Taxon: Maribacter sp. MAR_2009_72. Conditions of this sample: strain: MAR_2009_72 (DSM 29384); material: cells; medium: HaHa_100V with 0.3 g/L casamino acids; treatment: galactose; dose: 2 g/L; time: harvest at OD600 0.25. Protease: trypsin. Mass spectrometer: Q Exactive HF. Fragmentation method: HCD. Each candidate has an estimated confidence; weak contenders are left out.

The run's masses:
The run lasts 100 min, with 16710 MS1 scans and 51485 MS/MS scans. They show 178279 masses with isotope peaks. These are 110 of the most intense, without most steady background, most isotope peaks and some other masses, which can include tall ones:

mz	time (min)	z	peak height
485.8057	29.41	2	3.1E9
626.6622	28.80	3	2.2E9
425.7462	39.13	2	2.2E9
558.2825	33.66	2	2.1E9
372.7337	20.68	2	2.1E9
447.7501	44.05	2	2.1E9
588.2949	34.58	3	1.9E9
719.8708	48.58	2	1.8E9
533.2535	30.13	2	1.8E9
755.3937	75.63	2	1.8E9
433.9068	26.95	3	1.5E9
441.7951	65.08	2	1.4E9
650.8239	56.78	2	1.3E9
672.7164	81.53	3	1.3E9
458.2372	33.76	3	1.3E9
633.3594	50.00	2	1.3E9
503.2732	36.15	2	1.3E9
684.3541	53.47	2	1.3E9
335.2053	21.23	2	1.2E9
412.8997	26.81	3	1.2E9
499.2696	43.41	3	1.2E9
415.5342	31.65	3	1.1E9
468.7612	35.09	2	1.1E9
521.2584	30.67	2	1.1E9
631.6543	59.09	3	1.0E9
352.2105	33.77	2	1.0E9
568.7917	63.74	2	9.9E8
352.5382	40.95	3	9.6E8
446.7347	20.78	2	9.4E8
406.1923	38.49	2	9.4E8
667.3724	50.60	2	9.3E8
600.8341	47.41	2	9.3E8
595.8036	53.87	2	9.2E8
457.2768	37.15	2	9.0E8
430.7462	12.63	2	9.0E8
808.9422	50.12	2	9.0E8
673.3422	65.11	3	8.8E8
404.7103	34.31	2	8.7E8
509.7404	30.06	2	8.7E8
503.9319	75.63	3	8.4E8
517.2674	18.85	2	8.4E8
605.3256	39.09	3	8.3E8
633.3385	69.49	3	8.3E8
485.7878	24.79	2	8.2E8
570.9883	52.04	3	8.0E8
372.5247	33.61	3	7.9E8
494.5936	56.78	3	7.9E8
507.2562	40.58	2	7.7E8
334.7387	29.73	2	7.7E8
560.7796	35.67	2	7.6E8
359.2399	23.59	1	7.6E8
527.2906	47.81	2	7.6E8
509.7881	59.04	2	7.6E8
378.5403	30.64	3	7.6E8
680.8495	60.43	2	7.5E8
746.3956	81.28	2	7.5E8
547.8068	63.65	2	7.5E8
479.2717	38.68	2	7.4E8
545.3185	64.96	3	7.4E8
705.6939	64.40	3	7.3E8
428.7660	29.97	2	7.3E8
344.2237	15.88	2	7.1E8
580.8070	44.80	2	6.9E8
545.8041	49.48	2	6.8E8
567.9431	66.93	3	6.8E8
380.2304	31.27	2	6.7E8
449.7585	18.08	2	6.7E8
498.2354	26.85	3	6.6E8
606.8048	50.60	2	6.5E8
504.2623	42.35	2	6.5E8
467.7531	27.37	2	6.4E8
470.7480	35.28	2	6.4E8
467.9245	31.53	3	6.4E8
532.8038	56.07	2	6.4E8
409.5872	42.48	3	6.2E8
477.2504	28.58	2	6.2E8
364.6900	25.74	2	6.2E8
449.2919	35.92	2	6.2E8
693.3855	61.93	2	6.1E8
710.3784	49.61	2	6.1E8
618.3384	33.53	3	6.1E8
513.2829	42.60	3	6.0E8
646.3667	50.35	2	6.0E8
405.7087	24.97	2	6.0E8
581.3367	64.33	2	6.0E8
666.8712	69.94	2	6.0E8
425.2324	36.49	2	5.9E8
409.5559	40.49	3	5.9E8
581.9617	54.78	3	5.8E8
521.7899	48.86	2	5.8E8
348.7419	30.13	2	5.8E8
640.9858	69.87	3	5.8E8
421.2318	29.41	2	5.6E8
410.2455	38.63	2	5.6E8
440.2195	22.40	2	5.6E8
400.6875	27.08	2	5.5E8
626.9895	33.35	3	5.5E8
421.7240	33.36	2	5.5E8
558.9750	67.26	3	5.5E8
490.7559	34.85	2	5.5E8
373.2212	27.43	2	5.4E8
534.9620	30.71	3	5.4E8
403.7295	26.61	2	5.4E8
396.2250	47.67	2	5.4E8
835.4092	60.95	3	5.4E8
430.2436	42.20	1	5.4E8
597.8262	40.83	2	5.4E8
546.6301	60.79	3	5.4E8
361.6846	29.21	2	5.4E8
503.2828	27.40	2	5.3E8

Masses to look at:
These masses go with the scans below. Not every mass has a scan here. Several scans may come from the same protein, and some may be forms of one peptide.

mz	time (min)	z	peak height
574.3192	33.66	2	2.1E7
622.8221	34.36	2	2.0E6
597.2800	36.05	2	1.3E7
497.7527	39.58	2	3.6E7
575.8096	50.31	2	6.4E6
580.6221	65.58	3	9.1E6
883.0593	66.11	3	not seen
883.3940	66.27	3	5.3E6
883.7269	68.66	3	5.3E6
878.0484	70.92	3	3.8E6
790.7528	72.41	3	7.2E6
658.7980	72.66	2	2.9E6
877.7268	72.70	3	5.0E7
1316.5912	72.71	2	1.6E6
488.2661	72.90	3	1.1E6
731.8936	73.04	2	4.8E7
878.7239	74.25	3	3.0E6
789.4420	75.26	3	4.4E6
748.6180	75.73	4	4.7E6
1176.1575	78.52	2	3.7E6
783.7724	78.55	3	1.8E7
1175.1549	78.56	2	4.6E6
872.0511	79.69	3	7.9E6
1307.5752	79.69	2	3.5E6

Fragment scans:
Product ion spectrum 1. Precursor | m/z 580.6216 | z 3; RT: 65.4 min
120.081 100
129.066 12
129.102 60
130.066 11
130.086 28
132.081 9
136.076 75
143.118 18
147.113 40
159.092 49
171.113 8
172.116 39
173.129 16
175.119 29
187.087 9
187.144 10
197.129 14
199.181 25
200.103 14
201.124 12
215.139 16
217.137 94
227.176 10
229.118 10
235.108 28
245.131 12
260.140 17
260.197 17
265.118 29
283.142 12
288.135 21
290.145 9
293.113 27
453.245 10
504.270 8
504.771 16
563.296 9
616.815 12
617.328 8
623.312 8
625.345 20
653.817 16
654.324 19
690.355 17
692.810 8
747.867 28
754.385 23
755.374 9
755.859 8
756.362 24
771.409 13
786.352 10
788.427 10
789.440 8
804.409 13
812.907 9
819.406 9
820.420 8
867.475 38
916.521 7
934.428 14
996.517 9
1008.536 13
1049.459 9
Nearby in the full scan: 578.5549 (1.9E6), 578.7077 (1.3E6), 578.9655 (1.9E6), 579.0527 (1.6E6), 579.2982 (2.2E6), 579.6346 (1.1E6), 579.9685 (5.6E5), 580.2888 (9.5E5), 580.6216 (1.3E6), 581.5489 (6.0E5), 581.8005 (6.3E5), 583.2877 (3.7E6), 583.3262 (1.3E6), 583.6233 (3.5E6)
Annotated peaks: y1+ 147.113 | y2+ 260.197 | y6+ 788.427 | y7+ 916.521 | y10++ 616.815 | y11++ 690.355 | y12++ 747.867 | y13++ 804.409 | b2+ 245.131 | y1-H2O+ 129.102 | y1-NH3+ 130.086 | y6-NH3+ 771.409 | a2+ 217.137 | immonium F 120.081 | immonium W 159.092
Top hit: MIDFSNDKDLNWLK at M+1
Estimated confidence: 99%

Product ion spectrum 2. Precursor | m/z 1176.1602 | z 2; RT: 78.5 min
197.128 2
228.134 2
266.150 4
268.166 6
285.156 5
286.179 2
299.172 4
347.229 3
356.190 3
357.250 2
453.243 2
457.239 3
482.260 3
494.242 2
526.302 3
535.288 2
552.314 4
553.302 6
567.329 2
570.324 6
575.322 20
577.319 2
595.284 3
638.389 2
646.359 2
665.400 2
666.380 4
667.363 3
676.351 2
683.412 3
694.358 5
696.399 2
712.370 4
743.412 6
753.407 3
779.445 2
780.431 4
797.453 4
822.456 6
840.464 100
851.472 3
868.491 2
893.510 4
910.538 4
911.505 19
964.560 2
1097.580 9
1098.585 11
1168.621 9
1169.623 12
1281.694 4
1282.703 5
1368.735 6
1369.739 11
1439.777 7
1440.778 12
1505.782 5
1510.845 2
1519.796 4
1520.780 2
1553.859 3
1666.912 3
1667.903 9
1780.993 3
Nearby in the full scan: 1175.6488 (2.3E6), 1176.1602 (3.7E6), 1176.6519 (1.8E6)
Annotated peaks: y3+ 347.229 | y5+ 575.322 | y6+ 646.359 | y7+ 743.412 | y8+ 840.464 | y9+ 911.505 | y10+ 1097.580 | y11+ 1168.621 | y12+ 1281.694 | y13+ 1368.735 | y14+ 1439.777 | y16+ 1666.912 | b3+ 286.179 | b6+ 570.324 | b7+ 683.412 | b8+ 797.453 | b9+ 910.538 | y8-H2O+ 822.456 | y13-NH3++ 676.351 | b2-H2O+ 197.128 | b3-H2O+ 268.166 | b5-NH3+ 482.260 | b6-H2O+ 552.314 | b6-NH3+ 553.302 | b7-H2O+ 665.400 | b7-NH3+ 666.380 | b8-H2O+ 779.445 | b8-NH3+ 780.431 | b9-NH3+ 893.510 | int IN 228.134 | int APP 266.150 | int AVN 285.156 | int NAI 299.172 | int AVNA 356.190 | int PPAPM 494.242 | y10+ M+1 1098.585 | y11+ M+1 1169.623 | y12+ M+1 1282.703 | y13+ M+1 1369.739 | y14+ M+1 1440.778 | y16+ M+1 1667.903
Top hit: LTAVNAINLASLAWAPPAPMTVK at M+2
Estimated confidence: 99%

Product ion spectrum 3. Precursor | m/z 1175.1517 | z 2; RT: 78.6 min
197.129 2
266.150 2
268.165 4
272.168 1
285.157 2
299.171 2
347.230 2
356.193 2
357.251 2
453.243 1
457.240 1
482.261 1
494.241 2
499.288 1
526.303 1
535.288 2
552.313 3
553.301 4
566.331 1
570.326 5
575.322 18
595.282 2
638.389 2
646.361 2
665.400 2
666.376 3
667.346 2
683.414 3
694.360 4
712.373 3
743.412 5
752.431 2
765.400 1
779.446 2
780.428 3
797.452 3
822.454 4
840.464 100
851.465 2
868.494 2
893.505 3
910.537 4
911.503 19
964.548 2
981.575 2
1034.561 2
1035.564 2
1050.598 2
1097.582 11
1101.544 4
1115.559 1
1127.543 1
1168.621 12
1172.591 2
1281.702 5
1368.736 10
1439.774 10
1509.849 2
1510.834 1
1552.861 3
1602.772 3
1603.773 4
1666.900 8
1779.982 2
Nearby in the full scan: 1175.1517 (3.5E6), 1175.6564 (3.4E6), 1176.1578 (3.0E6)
Annotated peaks: y3+ 347.230 | y5+ 575.322 | y6+ 646.361 | y7+ 743.412 | y8+ 840.464 | y9+ 911.503 | y10+ 1097.582 | y11+ 1168.621 | y12+ 1281.702 | y13+ 1368.736 | y14+ 1439.774 | y15+ 1552.861 | y16+ 1666.900 | y17+ 1779.982 | b5+ 499.288 | b6+ 570.326 | b7+ 683.414 | b8+ 797.452 | b9+ 910.537 | b10+ 981.575 | b15+ 1509.849 | y8-H2O+ 822.454 | b2-H2O+ 197.129 | b3-H2O+ 268.165 | b5-NH3+ 482.261 | b6-H2O+ 552.313 | b6-NH3+ 553.301 | b7-H2O+ 665.400 | b8-H2O+ 779.446 | b8-NH3+ 780.428 | b9-NH3+ 893.505 | b10-NH3+ 964.548 | b11-H2O+ 1050.598 | int APP 266.150 | int AVN 285.157 | int NAI 299.171 | int AVNA 356.193 | int PPAPM 494.241
Top hit: LTAVNAINLASLAWAPPAPMTVK
Estimated confidence: 99%

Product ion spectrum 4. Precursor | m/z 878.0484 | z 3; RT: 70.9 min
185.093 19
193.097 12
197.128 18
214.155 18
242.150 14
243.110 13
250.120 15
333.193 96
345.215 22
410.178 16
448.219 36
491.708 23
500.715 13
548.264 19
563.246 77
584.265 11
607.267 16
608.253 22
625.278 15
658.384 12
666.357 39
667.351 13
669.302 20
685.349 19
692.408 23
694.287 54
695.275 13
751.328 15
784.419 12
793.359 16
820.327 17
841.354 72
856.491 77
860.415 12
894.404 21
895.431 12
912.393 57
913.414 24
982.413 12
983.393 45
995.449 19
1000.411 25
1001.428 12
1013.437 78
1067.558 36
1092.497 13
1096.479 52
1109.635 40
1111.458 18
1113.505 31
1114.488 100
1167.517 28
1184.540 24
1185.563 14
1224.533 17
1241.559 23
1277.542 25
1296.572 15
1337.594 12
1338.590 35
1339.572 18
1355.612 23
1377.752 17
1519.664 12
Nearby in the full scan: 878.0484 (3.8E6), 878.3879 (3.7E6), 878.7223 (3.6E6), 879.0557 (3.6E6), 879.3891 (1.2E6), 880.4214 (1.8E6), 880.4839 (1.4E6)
Annotated peaks: y2+ 333.193 | y3+ 448.219 | y4+ 563.246 | y5+ 694.287 | y6+ 841.354 | y7+ 912.393 | y8+ 1013.437 | y9+ 1114.488 | y10+ 1277.542 | y13+ 1519.664 | b2+ 242.150 | b5+ 625.278 | b8+ 1000.411 | b8++ 500.715 | b9+ 1113.505 | b10+ 1184.540 | b11+ 1241.559 | b12+ 1355.612 | y17-H2O++ 995.449 | b5-H2O+ 607.267 | b5-NH3+ 608.253 | b7-NH3+ 820.327 | b7-H2O++ 410.178 | b8-H2O+ 982.413 | b8-NH3+ 983.393 | b8-H2O++ 491.708 | b9-NH3+ 1096.479 | b10-NH3+ 1167.517 | b10-NH3++ 584.265 | b11-NH3+ 1224.533 | b12-H2O+ 1337.594 | b12-NH3+ 1338.590 | b12-H2O++ 669.302 | b13-NH3++ 751.328 | a2+ 214.155 | int AGN 243.110
Top hit: QLMDHPDYLAGNYTTAFMN[Deamidated]DWK
Estimated confidence: 99%

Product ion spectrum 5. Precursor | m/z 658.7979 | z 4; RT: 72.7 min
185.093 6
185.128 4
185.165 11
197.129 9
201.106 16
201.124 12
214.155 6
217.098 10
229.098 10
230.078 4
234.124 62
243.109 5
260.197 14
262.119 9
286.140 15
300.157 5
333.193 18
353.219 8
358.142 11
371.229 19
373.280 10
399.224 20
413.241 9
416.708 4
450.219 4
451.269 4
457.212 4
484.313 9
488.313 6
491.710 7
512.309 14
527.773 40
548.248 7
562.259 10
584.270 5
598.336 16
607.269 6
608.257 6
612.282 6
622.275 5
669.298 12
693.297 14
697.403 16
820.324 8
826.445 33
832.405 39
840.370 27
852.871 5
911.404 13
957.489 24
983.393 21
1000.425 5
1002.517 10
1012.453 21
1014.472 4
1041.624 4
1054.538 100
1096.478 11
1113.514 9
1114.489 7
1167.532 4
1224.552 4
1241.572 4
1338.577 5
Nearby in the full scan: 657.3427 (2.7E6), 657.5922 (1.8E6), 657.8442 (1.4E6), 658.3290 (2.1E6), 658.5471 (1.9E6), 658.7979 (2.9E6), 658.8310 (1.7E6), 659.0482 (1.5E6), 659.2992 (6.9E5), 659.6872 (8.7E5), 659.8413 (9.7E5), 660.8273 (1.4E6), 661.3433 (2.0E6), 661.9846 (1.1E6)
Annotated peaks: y2+ 333.193 | y4+ 562.259 | y5+ 693.297 | y6+ 840.370 | y7+ 911.404 | y8+ 1012.453 | b8+ 1000.425 | b9+ 1113.514 | b11+ 1241.572 | b5-H2O+ 607.269 | b5-NH3+ 608.257 | b7-NH3+ 820.324 | b8-NH3+ 983.393 | b8-H2O++ 491.710 | b9-NH3+ 1096.478 | b9-H2O++ 548.248 | b10-NH3+ 1167.532 | b10-NH3++ 584.270 | b11-NH3+ 1224.552 | b11-H2O++ 612.282 | b12-NH3+ 1338.577 | b12-H2O++ 669.298 | a2+ 214.155 | int AGN 243.109
Top hit: QLMDHPDYLAGNYTTAFMNDWK at M+1
Estimated confidence: 85%
Not ruled out: none of these, probability 15%

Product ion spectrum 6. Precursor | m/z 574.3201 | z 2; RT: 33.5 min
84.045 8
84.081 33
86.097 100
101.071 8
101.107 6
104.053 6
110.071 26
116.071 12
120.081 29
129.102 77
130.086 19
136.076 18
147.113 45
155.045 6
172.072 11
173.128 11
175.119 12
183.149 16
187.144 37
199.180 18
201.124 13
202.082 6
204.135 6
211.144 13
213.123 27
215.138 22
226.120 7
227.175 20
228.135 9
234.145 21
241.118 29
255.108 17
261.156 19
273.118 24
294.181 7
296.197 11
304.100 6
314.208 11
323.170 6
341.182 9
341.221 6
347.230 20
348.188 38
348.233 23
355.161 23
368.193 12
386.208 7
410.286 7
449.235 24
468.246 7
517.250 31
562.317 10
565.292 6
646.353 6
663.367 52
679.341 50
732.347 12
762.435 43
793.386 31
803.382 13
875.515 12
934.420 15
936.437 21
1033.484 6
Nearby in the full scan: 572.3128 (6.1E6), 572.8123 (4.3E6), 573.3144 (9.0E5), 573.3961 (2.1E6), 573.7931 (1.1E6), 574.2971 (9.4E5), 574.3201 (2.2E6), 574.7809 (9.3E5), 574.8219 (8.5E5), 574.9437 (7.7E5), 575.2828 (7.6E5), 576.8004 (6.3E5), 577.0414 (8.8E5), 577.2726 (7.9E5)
Annotated peaks: y1+ 147.113 | y2+ 234.145 | y5+ 449.235 | y6+ 562.317 | y7+ 663.367 | y8+ 762.435 | y9+ 875.515 | b2+ 172.072 | b3+ 273.118 | b4+ 386.208 | y1-H2O+ 129.102 | y1-NH3+ 130.086 | b2-NH3+ 155.045 | b3-H2O+ 255.108 | b4-H2O+ 368.193 | b5-NH3+ 468.246 | int TLV-H2O 296.197 | int TLV 314.208 | immonium K-NH3 84.081 | immonium L/I 86.097 | immonium K 101.107
Top hit: GNTLVTIGSASK
Estimated confidence: 99%

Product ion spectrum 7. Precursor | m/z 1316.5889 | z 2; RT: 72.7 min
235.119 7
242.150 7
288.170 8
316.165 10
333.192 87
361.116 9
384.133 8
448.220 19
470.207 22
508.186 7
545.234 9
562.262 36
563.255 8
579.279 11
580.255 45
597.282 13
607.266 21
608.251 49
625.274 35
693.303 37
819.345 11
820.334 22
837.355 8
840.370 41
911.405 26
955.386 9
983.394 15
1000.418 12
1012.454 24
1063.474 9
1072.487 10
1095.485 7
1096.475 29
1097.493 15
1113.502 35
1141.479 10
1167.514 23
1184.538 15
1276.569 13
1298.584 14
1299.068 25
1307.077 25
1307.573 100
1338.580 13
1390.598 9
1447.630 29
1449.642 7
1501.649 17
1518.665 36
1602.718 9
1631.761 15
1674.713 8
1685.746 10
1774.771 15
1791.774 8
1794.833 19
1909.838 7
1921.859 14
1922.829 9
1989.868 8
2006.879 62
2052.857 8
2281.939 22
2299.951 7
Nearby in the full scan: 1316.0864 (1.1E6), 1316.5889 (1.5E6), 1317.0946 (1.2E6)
Annotated peaks: y2+ 333.192 | y3+ 448.220 | y4+ 562.262 | y5+ 693.303 | y6+ 840.370 | y7+ 911.405 | y8+ 1012.454 | y10+ 1276.569 | y11+ 1390.598 | y12+ 1447.630 | y14+ 1631.761 | y15+ 1794.833 | y16+ 1909.838 | y17+ 2006.879 | y18++ 1072.487 | b2+ 242.150 | b5+ 625.274 | b7+ 837.355 | b8+ 1000.418 | b9+ 1113.502 | b10+ 1184.538 | b13+ 1518.665 | y2-NH3+ 316.165 | y4-NH3+ 545.234 | y17-NH3+ 1989.868 | y18-H2O++ 1063.474 | b4-H2O+ 470.207 | b5-H2O+ 607.266 | b5-NH3+ 608.251 | b7-H2O+ 819.345 | b7-NH3+ 820.334 | b8-NH3+ 983.394 | b9-H2O+ 1095.485 | b9-NH3+ 1096.475 | b10-NH3+ 1167.514 | b12-NH3+ 1338.580 | b13-NH3+ 1501.649 | b16-NH3+ 1774.771 | b17-NH3+ 1921.859 | b20-NH3+ 2281.939 | b20-NH3++ 1141.479 | a5+ 597.282 | p-H2O++ 1307.077 | p-NH3++ 1307.573 | int HP 235.119 | int MND 361.116 | int MDH 384.133 | int FMND 508.186
Top hit: QLMDHPDYLAGNYTTAFMNDWK at M+1
Estimated confidence: 99%

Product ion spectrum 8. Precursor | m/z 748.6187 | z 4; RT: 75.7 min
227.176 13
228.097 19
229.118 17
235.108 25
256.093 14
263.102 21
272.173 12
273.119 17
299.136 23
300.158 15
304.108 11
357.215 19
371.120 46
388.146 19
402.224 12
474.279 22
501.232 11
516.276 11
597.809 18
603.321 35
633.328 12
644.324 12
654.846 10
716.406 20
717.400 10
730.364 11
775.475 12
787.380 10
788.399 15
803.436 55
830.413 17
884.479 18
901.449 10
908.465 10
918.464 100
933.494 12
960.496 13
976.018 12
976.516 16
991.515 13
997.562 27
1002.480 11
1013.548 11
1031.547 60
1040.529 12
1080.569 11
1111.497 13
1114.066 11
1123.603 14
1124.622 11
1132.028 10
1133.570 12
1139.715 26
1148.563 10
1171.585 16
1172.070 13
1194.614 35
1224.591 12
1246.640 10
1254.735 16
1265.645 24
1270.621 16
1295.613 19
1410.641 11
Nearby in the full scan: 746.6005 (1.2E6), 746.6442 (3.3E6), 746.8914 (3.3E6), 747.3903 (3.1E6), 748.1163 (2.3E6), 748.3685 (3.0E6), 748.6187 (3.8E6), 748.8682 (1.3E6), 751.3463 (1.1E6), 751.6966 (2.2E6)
Annotated peaks: y4+ 474.279 | y5+ 603.321 | y6+ 716.406 | y7+ 803.436 | y7++ 402.224 | y8+ 918.464 | y9+ 1031.547 | y9++ 516.276 | y10+ 1194.614 | y10++ 597.809 | y11+ 1265.645 | y11++ 633.328 | y17++ 976.018 | y18++ 1040.529 | y19++ 1114.066 | y20++ 1171.585 | y21+++ 830.413 | b3+ 273.119 | b4+ 388.146 | b5+ 501.232 | y9-H2O+ 1013.548 | b3-NH3+ 256.093 | b4-NH3+ 371.120 | int DI 229.118 | int AY 235.108 | int FD 263.102 | int ADI 300.158 | y17++ M+1 976.516
Top hit: SNADIFDFELSKEDIAYLDSLENGKR at M+2
Estimated confidence: 99%

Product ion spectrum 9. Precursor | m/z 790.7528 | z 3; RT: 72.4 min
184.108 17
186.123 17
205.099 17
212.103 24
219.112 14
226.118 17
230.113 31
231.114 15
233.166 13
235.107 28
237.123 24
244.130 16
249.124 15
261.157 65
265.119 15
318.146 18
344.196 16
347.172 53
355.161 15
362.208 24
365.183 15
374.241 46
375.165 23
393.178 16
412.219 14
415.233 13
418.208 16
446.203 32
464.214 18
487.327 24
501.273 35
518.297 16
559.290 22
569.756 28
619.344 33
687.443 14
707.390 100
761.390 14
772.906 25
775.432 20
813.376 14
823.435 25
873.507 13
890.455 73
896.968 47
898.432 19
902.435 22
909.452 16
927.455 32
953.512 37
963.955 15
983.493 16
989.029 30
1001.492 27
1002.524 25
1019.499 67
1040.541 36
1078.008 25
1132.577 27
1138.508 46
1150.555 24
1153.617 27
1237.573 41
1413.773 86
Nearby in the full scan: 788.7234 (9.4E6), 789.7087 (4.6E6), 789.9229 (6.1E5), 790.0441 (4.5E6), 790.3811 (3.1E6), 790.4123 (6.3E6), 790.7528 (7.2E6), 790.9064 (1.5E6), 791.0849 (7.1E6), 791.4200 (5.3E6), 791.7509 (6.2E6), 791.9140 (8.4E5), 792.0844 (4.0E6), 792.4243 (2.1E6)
Annotated peaks: no ion series assigned
Top hit: unknown

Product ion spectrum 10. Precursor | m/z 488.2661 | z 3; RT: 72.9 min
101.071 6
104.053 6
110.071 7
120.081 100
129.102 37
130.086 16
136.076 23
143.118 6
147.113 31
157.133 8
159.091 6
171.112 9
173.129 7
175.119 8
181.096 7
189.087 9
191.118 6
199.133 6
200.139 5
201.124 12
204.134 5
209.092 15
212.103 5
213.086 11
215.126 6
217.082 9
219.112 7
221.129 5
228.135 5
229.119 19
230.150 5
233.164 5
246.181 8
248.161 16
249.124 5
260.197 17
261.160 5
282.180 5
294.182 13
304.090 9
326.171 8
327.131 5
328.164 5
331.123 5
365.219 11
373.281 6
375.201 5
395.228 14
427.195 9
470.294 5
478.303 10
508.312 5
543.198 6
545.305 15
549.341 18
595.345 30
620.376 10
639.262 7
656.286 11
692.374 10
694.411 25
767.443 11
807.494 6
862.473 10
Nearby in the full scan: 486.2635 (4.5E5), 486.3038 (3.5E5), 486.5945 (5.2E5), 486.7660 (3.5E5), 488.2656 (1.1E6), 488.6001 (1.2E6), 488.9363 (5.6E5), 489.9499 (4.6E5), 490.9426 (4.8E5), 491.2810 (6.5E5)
Annotated peaks: y1+ 147.113 | y2+ 248.161 | y3+ 395.228 | y4+ 508.312 | y5+ 595.345 | y6+ 694.411 | y7+ 807.494 | b2+ 217.082 | b3+ 331.123 | b5+ 543.198 | b6+ 656.286 | y1-H2O+ 129.102 | y1-NH3+ 130.086 | y2-H2O+ 230.150 | b6-NH3+ 639.262 | a2+ 189.087 | int SI-CO 173.129 | int SI 201.124 | int NP 212.103 | int PD 213.086 | int FT-CO 221.129 | int DL 229.119 | int IF-CO 233.164 | int FT 249.124 | int IF 261.160 | int PDL 326.171 | int NPD 327.131 | immonium F 120.081
Top hit: SENPDLLVSIFTK
Estimated confidence: 99%

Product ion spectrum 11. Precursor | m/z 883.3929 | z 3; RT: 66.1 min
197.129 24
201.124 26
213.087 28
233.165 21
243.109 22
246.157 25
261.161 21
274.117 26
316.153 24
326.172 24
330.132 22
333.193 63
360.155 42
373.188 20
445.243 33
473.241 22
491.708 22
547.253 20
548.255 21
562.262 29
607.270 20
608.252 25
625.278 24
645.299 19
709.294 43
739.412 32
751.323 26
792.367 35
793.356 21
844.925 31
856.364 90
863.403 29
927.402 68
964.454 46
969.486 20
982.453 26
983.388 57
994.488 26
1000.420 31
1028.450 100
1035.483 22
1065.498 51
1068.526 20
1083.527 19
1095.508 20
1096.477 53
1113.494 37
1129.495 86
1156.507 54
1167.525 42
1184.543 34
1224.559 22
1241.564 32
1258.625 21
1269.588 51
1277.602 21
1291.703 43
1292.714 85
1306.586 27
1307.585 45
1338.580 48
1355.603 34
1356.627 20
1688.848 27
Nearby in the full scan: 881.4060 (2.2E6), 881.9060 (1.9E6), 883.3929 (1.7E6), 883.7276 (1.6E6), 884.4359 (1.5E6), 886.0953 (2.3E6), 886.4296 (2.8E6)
Annotated peaks: y2+ 333.193 | y4+ 562.262 | y5+ 709.294 | y6+ 856.364 | y7+ 927.402 | y8+ 1028.450 | y9+ 1129.495 | b3+ 373.188 | b5+ 625.278 | b8+ 1000.420 | b9+ 1113.494 | b10+ 1184.543 | b11+ 1241.564 | b12+ 1355.603 | y5-CH4SO+ 645.299 | y6-CH4SO+ 792.367 | y7-CH4SO+ 863.403 | y8-CH4SO+ 964.454 | y9-CH4SO+ 1065.498 | b5-H2O+ 607.270 | b5-NH3+ 608.252 | b8-NH3+ 983.388 | b8-H2O++ 491.708 | b9-H2O+ 1095.508 | b9-NH3+ 1096.477 | b9-H2O++ 548.255 | b10-NH3+ 1167.525 | b12-NH3+ 1338.580 | b13-NH3++ 751.323 | int PD 213.087 | int AGN 243.109
Top hit: QLMDHPDYLAGNYTTAFM[Oxidation]NDWK at M+1
Estimated confidence: 99%

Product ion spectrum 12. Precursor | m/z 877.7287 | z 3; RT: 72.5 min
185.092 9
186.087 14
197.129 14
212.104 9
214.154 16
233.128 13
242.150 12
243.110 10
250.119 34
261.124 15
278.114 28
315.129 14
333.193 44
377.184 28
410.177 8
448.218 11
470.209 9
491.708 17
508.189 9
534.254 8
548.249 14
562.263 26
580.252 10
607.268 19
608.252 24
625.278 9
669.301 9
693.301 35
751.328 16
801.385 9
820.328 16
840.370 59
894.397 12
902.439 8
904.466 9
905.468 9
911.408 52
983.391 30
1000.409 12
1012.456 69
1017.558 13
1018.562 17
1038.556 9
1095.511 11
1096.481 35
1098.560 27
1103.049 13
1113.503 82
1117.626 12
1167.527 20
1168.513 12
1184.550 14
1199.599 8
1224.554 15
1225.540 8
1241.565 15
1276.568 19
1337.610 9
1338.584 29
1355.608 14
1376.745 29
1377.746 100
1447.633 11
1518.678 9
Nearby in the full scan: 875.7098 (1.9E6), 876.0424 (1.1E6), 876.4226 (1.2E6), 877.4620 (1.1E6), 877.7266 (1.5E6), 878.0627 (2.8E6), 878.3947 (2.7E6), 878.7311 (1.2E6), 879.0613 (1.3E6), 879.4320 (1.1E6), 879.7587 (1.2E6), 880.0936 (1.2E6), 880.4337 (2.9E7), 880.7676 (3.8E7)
Compared with scan 4, this peptide measures about 0.96 Da lighter. The peaks in common include scan 4's b2+, b5+, b9+, b10+, b11+, b12+, y2+ and y3+. Moved by the same mass: that scan's y8+ to 1012.456, y10+ to 1276.568.
Annotated peaks: y2+ 333.193 | y3+ 448.218 | y4+ 562.263 | y5+ 693.301 | y6+ 840.370 | y7+ 911.408 | y8+ 1012.456 | y10+ 1276.568 | y12+ 1447.633 | b2+ 242.150 | b5+ 625.278 | b9+ 1113.503 | b10+ 1184.550 | b11+ 1241.565 | b12+ 1355.608 | b13+ 1518.678 | b4-H2O+ 470.209 | b5-H2O+ 607.268 | b5-NH3+ 608.252 | b7-NH3+ 820.328 | b7-H2O++ 410.177 | b8-NH3+ 983.391 | b8-H2O++ 491.708 | b9-NH3+ 1096.481 | b9-H2O++ 548.249 | b12-NH3+ 1338.584 | b12-H2O++ 669.301 | b13-NH3++ 751.328 | a2+ 214.154 | int AGN 243.110 | int NY-CO 250.119 | int NY 278.114 | int FMND 508.189
Top hit: QLMDHPDYLAGNYTTAFMNDWK
Estimated confidence: 99%

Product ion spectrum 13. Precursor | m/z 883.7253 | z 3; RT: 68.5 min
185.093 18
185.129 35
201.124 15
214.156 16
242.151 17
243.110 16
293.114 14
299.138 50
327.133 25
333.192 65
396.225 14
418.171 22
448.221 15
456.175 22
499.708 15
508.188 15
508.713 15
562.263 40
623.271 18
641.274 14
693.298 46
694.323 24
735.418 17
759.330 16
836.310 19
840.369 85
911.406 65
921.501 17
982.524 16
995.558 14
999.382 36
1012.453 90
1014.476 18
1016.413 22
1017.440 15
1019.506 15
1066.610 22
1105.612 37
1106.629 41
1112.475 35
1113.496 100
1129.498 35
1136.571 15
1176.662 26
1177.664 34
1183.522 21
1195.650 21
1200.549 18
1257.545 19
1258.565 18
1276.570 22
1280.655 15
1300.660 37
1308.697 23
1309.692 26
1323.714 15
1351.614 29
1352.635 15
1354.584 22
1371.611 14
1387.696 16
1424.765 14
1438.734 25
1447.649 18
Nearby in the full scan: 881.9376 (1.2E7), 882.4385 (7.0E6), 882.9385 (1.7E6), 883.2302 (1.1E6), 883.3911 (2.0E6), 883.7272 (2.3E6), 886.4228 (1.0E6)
Annotated peaks: y2+ 333.192 | y3+ 448.221 | y4+ 562.263 | y5+ 693.298 | y6+ 840.369 | y7+ 911.406 | y8+ 1012.453 | y9+ 1113.496 | y10+ 1276.570 | y12+ 1447.649 | b2+ 242.151 | b5+ 641.274 | b8+ 1016.413 | b8++ 508.713 | b9+ 1129.498 | b10+ 1200.549 | b11+ 1257.545 | b12+ 1371.611 | y10-H2O+ 1258.565 | b5-H2O+ 623.271 | b7-NH3+ 836.310 | b7-H2O++ 418.171 | b8-NH3+ 999.382 | b8-H2O++ 499.708 | b9-NH3+ 1112.475 | b10-NH3+ 1183.522 | b12-NH3+ 1354.584 | b13-NH3++ 759.330 | a2+ 214.156 | int LA 185.129 | int AGN 243.110 | int FMND 508.188
Top hit: QLM[Oxidation]DHPDYLAGNYTTAFMNDWK at M+2
Estimated confidence: 98%

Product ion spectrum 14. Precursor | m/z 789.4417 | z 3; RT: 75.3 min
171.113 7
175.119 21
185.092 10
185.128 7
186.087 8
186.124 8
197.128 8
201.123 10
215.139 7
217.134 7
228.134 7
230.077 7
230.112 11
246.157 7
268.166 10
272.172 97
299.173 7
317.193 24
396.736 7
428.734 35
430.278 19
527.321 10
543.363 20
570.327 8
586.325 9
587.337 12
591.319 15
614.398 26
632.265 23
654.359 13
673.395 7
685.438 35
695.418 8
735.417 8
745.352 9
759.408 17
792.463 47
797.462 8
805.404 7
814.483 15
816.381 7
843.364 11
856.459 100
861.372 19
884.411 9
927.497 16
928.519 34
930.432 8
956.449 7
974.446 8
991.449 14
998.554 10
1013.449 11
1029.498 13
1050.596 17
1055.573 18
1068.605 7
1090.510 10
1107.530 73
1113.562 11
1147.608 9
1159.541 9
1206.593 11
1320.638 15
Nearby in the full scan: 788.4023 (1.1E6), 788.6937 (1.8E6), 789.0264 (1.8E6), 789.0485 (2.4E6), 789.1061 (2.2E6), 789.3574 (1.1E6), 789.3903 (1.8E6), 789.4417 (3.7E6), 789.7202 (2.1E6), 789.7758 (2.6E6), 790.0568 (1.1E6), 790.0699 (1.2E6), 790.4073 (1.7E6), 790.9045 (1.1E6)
Annotated peaks: y5+ 591.319 | y7+ 759.408 | y8+ 856.459 | y8++ 428.734 | y9+ 927.497 | b2+ 215.139 | b6+ 570.327 | b11+ 1068.605 | y5-CH4SO+ 527.321 | y8-CH4SO+ 792.463 | y8-CH4SO++ 396.736 | b2-H2O+ 197.128 | b3-H2O+ 268.166 | b11-H2O+ 1050.596 | int NAI 299.173
Top hit: LTAVNAINLASLAWAPPAPM[Oxidation]TVK at M+1
Estimated confidence: 90%

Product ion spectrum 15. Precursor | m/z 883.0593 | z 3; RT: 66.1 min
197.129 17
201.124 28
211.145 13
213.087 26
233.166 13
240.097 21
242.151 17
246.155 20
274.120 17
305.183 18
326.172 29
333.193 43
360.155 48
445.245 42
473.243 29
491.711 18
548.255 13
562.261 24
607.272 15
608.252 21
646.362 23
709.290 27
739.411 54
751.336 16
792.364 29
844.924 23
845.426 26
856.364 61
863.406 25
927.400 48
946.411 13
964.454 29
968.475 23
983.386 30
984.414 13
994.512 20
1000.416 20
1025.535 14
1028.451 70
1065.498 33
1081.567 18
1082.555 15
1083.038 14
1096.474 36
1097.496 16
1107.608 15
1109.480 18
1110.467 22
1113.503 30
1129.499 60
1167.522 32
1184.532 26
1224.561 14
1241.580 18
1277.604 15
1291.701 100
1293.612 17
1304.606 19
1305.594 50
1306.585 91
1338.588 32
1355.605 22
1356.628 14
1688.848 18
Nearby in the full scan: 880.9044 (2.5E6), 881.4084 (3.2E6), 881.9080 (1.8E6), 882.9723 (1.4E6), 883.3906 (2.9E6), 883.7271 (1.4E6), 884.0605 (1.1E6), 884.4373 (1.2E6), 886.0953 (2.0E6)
Compared with scan 12, this peptide measures about 15.99 Da heavier. Recurring here: that scan's b2+, b9+, b10+, b11+, b12+, y2+ and y4+. Moved by the same mass: scan 12's y5+ to 709.290, y6+ to 856.364, y7+ to 927.400, y8+ to 1028.451.
Annotated peaks: y2+ 333.193 | y4+ 562.261 | y5+ 709.290 | y6+ 856.364 | y7+ 927.400 | y8+ 1028.451 | y9+ 1129.499 | b2+ 242.151 | b8+ 1000.416 | b9+ 1113.503 | b10+ 1184.532 | b11+ 1241.580 | b12+ 1355.605 | y6-CH4SO+ 792.364 | y7-CH4SO+ 863.406 | y8-CH4SO+ 964.454 | y9-CH4SO+ 1065.498 | b5-H2O+ 607.272 | b5-NH3+ 608.252 | b8-NH3+ 983.386 | b8-H2O++ 491.711 | b9-NH3+ 1096.474 | b9-H2O++ 548.255 | b10-NH3+ 1167.522 | b12-NH3+ 1338.588 | b13-NH3++ 751.336
Top hit: QLMDHPDYLAGNYTTAFM[Oxidation]NDWK
Estimated confidence: 99%

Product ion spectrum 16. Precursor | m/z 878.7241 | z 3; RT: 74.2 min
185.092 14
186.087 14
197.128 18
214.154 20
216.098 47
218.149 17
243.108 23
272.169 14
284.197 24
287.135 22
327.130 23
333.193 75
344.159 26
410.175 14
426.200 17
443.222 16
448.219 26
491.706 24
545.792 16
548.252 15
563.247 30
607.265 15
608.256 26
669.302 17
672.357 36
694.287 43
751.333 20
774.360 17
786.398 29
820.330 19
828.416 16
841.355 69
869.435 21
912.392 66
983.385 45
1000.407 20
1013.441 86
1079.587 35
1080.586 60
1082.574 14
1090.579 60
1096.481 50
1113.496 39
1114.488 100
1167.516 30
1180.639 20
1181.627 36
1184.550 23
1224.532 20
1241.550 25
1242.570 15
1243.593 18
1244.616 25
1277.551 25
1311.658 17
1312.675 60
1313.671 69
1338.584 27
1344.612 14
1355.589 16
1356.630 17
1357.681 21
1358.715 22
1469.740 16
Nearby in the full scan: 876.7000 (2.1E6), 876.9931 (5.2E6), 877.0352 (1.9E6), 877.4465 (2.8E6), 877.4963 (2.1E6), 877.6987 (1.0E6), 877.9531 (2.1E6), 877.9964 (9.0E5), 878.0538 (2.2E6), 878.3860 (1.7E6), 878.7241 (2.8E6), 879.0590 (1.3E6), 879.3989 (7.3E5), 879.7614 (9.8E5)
Annotated peaks: y2+ 333.193 | y3+ 448.219 | y4+ 563.247 | y5+ 694.287 | y6+ 841.355 | y7+ 912.392 | y8+ 1013.441 | y9+ 1114.488 | y10+ 1277.551 | b9+ 1113.496 | b10+ 1184.550 | y3-NH3++ 216.098 | b5-H2O+ 607.265 | b5-NH3+ 608.256 | b7-NH3+ 820.330 | b7-H2O++ 410.175 | b8-NH3+ 983.385 | b8-H2O++ 491.706 | b9-NH3+ 1096.481 | b9-H2O++ 548.252 | b10-NH3+ 1167.516 | b11-NH3+ 1224.532 | b12-NH3+ 1338.584 | b12-H2O++ 669.302 | a2+ 214.154 | int AGN 243.108
Top hit: QLMDHPDYLAGNYTTAFMN[Deamidated]DWK at M+2
Estimated confidence: 90%

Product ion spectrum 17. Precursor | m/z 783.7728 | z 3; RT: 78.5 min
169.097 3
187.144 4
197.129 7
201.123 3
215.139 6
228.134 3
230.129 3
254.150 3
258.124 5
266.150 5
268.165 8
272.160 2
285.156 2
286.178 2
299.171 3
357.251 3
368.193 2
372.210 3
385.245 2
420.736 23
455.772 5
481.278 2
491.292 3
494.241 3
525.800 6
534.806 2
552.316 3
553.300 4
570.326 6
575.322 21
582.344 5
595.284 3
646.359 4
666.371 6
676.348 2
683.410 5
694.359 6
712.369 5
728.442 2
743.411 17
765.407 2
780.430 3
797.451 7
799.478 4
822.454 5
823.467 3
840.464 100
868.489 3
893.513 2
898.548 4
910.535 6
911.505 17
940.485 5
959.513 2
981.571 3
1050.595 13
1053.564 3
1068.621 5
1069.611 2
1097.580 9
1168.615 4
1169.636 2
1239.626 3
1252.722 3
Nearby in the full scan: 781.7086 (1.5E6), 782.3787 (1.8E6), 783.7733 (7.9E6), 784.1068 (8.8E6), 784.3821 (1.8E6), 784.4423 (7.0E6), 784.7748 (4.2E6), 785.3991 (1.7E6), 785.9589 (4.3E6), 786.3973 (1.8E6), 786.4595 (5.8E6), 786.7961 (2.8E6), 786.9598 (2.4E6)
Same neutral mass as scan 3, at another charge and at about the same time. The peaks in common include that scan's b10+, y5+, y6+, y7+, y8+, y9+, y10+ and y11+.
Annotated peaks: y5+ 575.322 | y6+ 646.359 | y7+ 743.411 | y7++ 372.210 | y8+ 840.464 | y8++ 420.736 | y9+ 911.505 | y10+ 1097.580 | y11+ 1168.615 | b2+ 215.139 | b3+ 286.178 | b4+ 385.245 | b6+ 570.326 | b7+ 683.410 | b8+ 797.451 | b9+ 910.535 | b10+ 981.571 | b13+ 1252.722 | y8-H2O+ 822.454 | b2-H2O+ 197.129 | b3-H2O+ 268.165 | b5-H2O+ 481.278 | b6-H2O+ 552.316 | b6-NH3+ 553.300 | b8-NH3+ 780.430 | b9-NH3+ 893.513 | b11-H2O+ 1050.595 | a2+ 187.144 | a4+ 357.251 | int AP 169.097 | int SL 201.123 | int IN 228.134 | int AW-CO 230.129 | int TAV-H2O 254.150 | int AW 258.124 | int APP 266.150 | int TAV 272.160 | int AVN 285.156 | int NAI 299.171 | int PPAPM 494.241
Top hit: LTAVNAINLASLAWAPPAPMTVK
Estimated confidence: 99%

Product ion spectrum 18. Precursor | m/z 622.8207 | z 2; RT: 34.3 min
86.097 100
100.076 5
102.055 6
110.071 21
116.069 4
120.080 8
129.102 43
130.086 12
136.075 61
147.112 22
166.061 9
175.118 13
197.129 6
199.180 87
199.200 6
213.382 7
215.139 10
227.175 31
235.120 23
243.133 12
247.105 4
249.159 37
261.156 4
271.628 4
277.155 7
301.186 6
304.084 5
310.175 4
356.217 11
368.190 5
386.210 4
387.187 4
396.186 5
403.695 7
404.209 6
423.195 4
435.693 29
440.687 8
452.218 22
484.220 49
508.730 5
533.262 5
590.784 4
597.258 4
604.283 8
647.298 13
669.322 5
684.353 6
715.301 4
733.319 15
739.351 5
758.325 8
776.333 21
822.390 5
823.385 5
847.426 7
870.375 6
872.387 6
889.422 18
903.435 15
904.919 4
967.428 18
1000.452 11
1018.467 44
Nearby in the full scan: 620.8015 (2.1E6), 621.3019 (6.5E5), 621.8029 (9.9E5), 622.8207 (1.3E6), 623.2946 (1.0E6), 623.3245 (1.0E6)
Annotated peaks: y1+ 147.112 | y3+ 404.209 | y4+ 533.262 | y5+ 647.298 | y6+ 776.333 | y7+ 889.422 | y8+ 1018.467 | b2+ 227.175 | b3+ 356.217 | y1-H2O+ 129.102 | y1-NH3+ 130.086 | y3-NH3+ 387.187 | y6-H2O+ 758.325 | y7-NH3+ 872.387 | y8-H2O+ 1000.452 | a2+ 199.180 | int IE-CO 215.139 | int IE 243.133 | immonium L/I 86.097 | immonium E 102.055
Top hit: LIEIENEQEK
Estimated confidence: 99%

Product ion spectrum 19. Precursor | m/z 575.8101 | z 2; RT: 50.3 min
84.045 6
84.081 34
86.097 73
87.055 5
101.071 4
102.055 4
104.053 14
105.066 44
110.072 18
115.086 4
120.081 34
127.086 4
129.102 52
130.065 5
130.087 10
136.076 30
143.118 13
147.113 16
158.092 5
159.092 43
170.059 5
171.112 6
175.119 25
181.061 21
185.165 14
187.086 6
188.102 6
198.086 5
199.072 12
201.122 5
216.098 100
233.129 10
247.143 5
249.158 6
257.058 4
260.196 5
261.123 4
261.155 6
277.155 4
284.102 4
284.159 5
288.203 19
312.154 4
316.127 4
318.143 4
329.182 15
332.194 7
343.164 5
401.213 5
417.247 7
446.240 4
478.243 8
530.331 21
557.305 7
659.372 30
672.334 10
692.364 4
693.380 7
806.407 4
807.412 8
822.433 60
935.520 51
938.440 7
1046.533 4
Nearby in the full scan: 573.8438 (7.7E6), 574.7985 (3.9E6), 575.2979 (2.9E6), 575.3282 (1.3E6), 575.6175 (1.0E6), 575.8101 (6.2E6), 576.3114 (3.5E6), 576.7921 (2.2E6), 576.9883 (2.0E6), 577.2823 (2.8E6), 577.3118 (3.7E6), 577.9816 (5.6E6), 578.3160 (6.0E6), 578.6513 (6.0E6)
Annotated peaks: y1+ 175.119 | y2+ 288.203 | y3+ 417.247 | y4+ 530.331 | y5+ 659.372 | y6+ 822.433 | y7+ 935.520 | b2+ 216.098 | b3+ 329.182 | y1-NH3+ 158.092 | b2-H2O+ 198.086 | b2-NH3+ 199.072 | b3-NH3+ 312.154 | a2+ 188.102 | int LY-CO 249.158 | int LY 277.155 | immonium E-H2O 84.045 | immonium L/I 86.097 | immonium Q 101.071 | immonium E 102.055 | immonium Y 136.076
Top hit: SQLYEIELR
Estimated confidence: 99%

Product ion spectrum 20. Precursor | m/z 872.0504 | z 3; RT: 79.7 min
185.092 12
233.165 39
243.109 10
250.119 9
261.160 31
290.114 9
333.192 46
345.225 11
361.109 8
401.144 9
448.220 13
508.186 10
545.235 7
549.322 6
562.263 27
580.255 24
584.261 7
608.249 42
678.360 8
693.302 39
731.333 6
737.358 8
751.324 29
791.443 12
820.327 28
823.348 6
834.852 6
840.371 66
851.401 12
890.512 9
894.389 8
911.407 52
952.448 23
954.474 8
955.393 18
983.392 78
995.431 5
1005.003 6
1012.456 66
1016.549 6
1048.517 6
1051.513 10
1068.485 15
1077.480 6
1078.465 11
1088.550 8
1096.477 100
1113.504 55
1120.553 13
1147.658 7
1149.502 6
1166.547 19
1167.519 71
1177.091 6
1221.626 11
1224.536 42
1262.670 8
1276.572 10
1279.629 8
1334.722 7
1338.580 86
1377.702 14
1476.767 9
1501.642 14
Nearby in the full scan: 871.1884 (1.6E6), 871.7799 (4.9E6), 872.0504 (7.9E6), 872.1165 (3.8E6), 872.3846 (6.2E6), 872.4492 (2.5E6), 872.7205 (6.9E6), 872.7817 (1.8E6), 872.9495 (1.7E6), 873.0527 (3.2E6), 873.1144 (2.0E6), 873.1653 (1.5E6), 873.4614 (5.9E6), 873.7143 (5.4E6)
Against scan 12, this peptide measures about 17.03 Da lighter. The peaks in common include scan 12's y2+, y3+, y4+, y5+, y6+, y7+, y8+ and y10+. Shifted by that mass: scan 12's b5+ to 608.249, b9+ to 1096.477, b10+ to 1167.519, b11+ to 1224.536, b12+ to 1338.580.
Annotated peaks: y2+ 333.192 | y3+ 448.220 | y4+ 562.263 | y5+ 693.302 | y6+ 840.371 | y7+ 911.407 | y8+ 1012.456 | y9+ 1113.504 | y10+ 1276.572 | b5+ 608.249 | b7+ 820.327 | b8+ 983.392 | b9+ 1096.477 | b10+ 1167.519 | b10++ 584.261 | b11+ 1224.536 | b12+ 1338.580 | b13+ 1501.642 | b13++ 751.324 | y4-NH3+ 545.235 | y6-NH3+ 823.348 | y7-NH3+ 894.389 | y8-NH3+ 995.431 | b9-H2O+ 1078.465 | b10-H2O+ 1149.502 | a5+ 580.255 | a8+ 955.393 | a9+ 1068.485 | int AGN 243.109 | int FMND 508.186
Top hit: [Gln->pyro-Glu]-QLMDHPDYLAGNYTTAFMNDWK
Estimated confidence: 99%

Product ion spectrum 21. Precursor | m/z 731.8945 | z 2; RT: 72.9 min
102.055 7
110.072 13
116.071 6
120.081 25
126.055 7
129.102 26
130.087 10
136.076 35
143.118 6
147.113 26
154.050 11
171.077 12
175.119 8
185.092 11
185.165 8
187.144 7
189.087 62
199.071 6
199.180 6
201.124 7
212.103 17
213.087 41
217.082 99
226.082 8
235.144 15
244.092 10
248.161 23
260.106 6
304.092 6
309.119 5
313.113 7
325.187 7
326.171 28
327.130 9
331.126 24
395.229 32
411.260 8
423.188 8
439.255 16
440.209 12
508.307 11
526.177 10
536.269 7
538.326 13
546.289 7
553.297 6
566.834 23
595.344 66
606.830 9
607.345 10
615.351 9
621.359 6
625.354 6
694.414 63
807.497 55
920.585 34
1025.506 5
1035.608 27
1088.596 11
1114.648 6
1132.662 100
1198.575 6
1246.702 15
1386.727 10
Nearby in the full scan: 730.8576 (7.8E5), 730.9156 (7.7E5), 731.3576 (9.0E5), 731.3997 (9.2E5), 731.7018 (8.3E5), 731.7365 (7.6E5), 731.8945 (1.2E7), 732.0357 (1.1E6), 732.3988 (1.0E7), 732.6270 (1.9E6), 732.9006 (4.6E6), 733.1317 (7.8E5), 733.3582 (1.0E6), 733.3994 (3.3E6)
Same neutral mass as scan 10, at another charge and at about the same time. Recurring here: that scan's b2+, b3+, y1+, y2+, y3+, y5+, y6+ and y7+.
Annotated peaks: y1+ 147.113 | y2+ 248.161 | y3+ 395.229 | y5+ 595.344 | y6+ 694.414 | y7+ 807.497 | y8+ 920.585 | y9+ 1035.608 | y10+ 1132.662 | y10++ 566.834 | y11+ 1246.702 | b2+ 217.082 | b3+ 331.126 | y1-H2O+ 129.102 | y1-NH3+ 130.087 | y10-H2O+ 1114.648 | b2-H2O+ 199.071 | b3-H2O+ 313.113 | b5-NH3+ 526.177 | a2+ 189.087 | int PD-CO 185.092 | int SI 201.124 | int NP 212.103 | int PD 213.087 | int EN-H2O 226.082 | int EN 244.092 | int PDL 326.171 | int NPD 327.130 | int PDLL 439.255 | int PDLLV 538.326 | int PDLLVS 625.354 | immonium E 102.055 | immonium F 120.081
Top hit: SENPDLLVSIFTK
Estimated confidence: 99%

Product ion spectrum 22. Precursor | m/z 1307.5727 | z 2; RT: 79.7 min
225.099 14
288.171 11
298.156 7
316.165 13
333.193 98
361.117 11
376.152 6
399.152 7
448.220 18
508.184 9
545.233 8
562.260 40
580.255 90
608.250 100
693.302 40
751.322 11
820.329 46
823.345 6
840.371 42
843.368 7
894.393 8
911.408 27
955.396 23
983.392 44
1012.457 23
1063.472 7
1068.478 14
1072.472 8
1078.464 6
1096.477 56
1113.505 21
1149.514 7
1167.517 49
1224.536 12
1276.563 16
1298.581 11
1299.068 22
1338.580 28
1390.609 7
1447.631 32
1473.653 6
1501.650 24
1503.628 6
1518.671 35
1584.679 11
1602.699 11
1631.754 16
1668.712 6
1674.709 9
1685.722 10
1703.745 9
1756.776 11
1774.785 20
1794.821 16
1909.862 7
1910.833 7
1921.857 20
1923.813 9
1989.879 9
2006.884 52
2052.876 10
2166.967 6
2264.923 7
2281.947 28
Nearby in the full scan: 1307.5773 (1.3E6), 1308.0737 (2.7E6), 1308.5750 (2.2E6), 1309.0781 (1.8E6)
The same neutral mass as scan 20, in a different charge state and at about the same time. The peaks in common include scan 20's y3+, y4+, y5+, y6+, y7+, y8+, y9+ and y10+.
Annotated peaks: y2+ 333.193 | y3+ 448.220 | y4+ 562.260 | y5+ 693.302 | y6+ 840.371 | y7+ 911.408 | y8+ 1012.457 | y9+ 1113.505 | y10+ 1276.563 | y11+ 1390.609 | y12+ 1447.631 | y13+ 1518.671 | y14+ 1631.754 | y15+ 1794.821 | y16+ 1909.862 | y17+ 2006.884 | y18++ 1072.472 | b5+ 608.250 | b7+ 820.329 | b8+ 983.392 | b9+ 1096.477 | b10+ 1167.517 | b11+ 1224.536 | b12+ 1338.580 | b13+ 1501.650 | b13++ 751.322 | b14+ 1602.699 | b15+ 1703.745 | b16+ 1774.785 | b17+ 1921.857 | b18+ 2052.876 | b20+ 2281.947 | y2-NH3+ 316.165 | y4-NH3+ 545.233 | y6-NH3+ 823.345 | y7-NH3+ 894.393 | y17-NH3+ 1989.879 | y18-H2O++ 1063.472 | b9-H2O+ 1078.464 | b10-H2O+ 1149.514 | b14-H2O+ 1584.679 | b15-H2O+ 1685.722 | b15-H2O++ 843.368 | b16-H2O+ 1756.776 | b20-NH3+ 2264.923 | a5+ 580.255 | a8+ 955.396 | a9+ 1068.478 | a13+ 1473.653 | p-H2O++ 1298.581 | p-NH3++ 1299.068 | int MND 361.117 | int PDY 376.152 | int FMND 508.184
Top hit: [Gln->pyro-Glu]-QLMDHPDYLAGNYTTAFMNDWK
Estimated confidence: 99%

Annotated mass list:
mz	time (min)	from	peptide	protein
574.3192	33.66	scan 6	GNTLVTIGSASK	-
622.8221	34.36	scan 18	LIEIENEQEK	prfB
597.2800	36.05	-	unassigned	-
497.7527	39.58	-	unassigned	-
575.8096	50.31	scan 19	SQLYEIELR	prfB
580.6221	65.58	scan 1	MIDFSNDKDLNWLK at M+1	-
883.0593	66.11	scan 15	QLMDHPDYLAGNYTTAFM[Oxidation]NDWK	-
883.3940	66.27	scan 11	QLMDHPDYLAGNYTTAFM[Oxidation]NDWK at M+1	-
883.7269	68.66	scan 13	QLM[Oxidation]DHPDYLAGNYTTAFMNDWK at M+2	-
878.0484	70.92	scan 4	QLMDHPDYLAGNYTTAFMN[Deamidated]DWK	-
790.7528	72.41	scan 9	unassigned	-
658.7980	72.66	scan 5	QLMDHPDYLAGNYTTAFMNDWK at M+1	-
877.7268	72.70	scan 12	QLMDHPDYLAGNYTTAFMNDWK	-
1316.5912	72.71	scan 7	QLMDHPDYLAGNYTTAFMNDWK at M+1	-
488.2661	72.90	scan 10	SENPDLLVSIFTK	-
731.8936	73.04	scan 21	SENPDLLVSIFTK	-
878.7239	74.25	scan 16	QLMDHPDYLAGNYTTAFMN[Deamidated]DWK at M+2	-
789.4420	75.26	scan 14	LTAVNAINLASLAWAPPAPM[Oxidation]TVK at M+1	-
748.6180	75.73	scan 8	SNADIFDFELSKEDIAYLDSLENGKR at M+2	-
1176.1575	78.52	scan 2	LTAVNAINLASLAWAPPAPMTVK at M+2	-
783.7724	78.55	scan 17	LTAVNAINLASLAWAPPAPMTVK	-
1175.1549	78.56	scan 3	LTAVNAINLASLAWAPPAPMTVK	-
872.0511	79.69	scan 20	[Gln->pyro-Glu]-QLMDHPDYLAGNYTTAFMNDWK	-
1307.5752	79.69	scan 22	[Gln->pyro-Glu]-QLMDHPDYLAGNYTTAFMNDWK	-

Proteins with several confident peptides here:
- Scans 18 and 19: 2 peptides of Peptide chain release factor 2 (prfB, A0ABU7IX66, Maribacter cobaltidurans). These scans cover residues 27-36 and 287-295 of its 365 residues.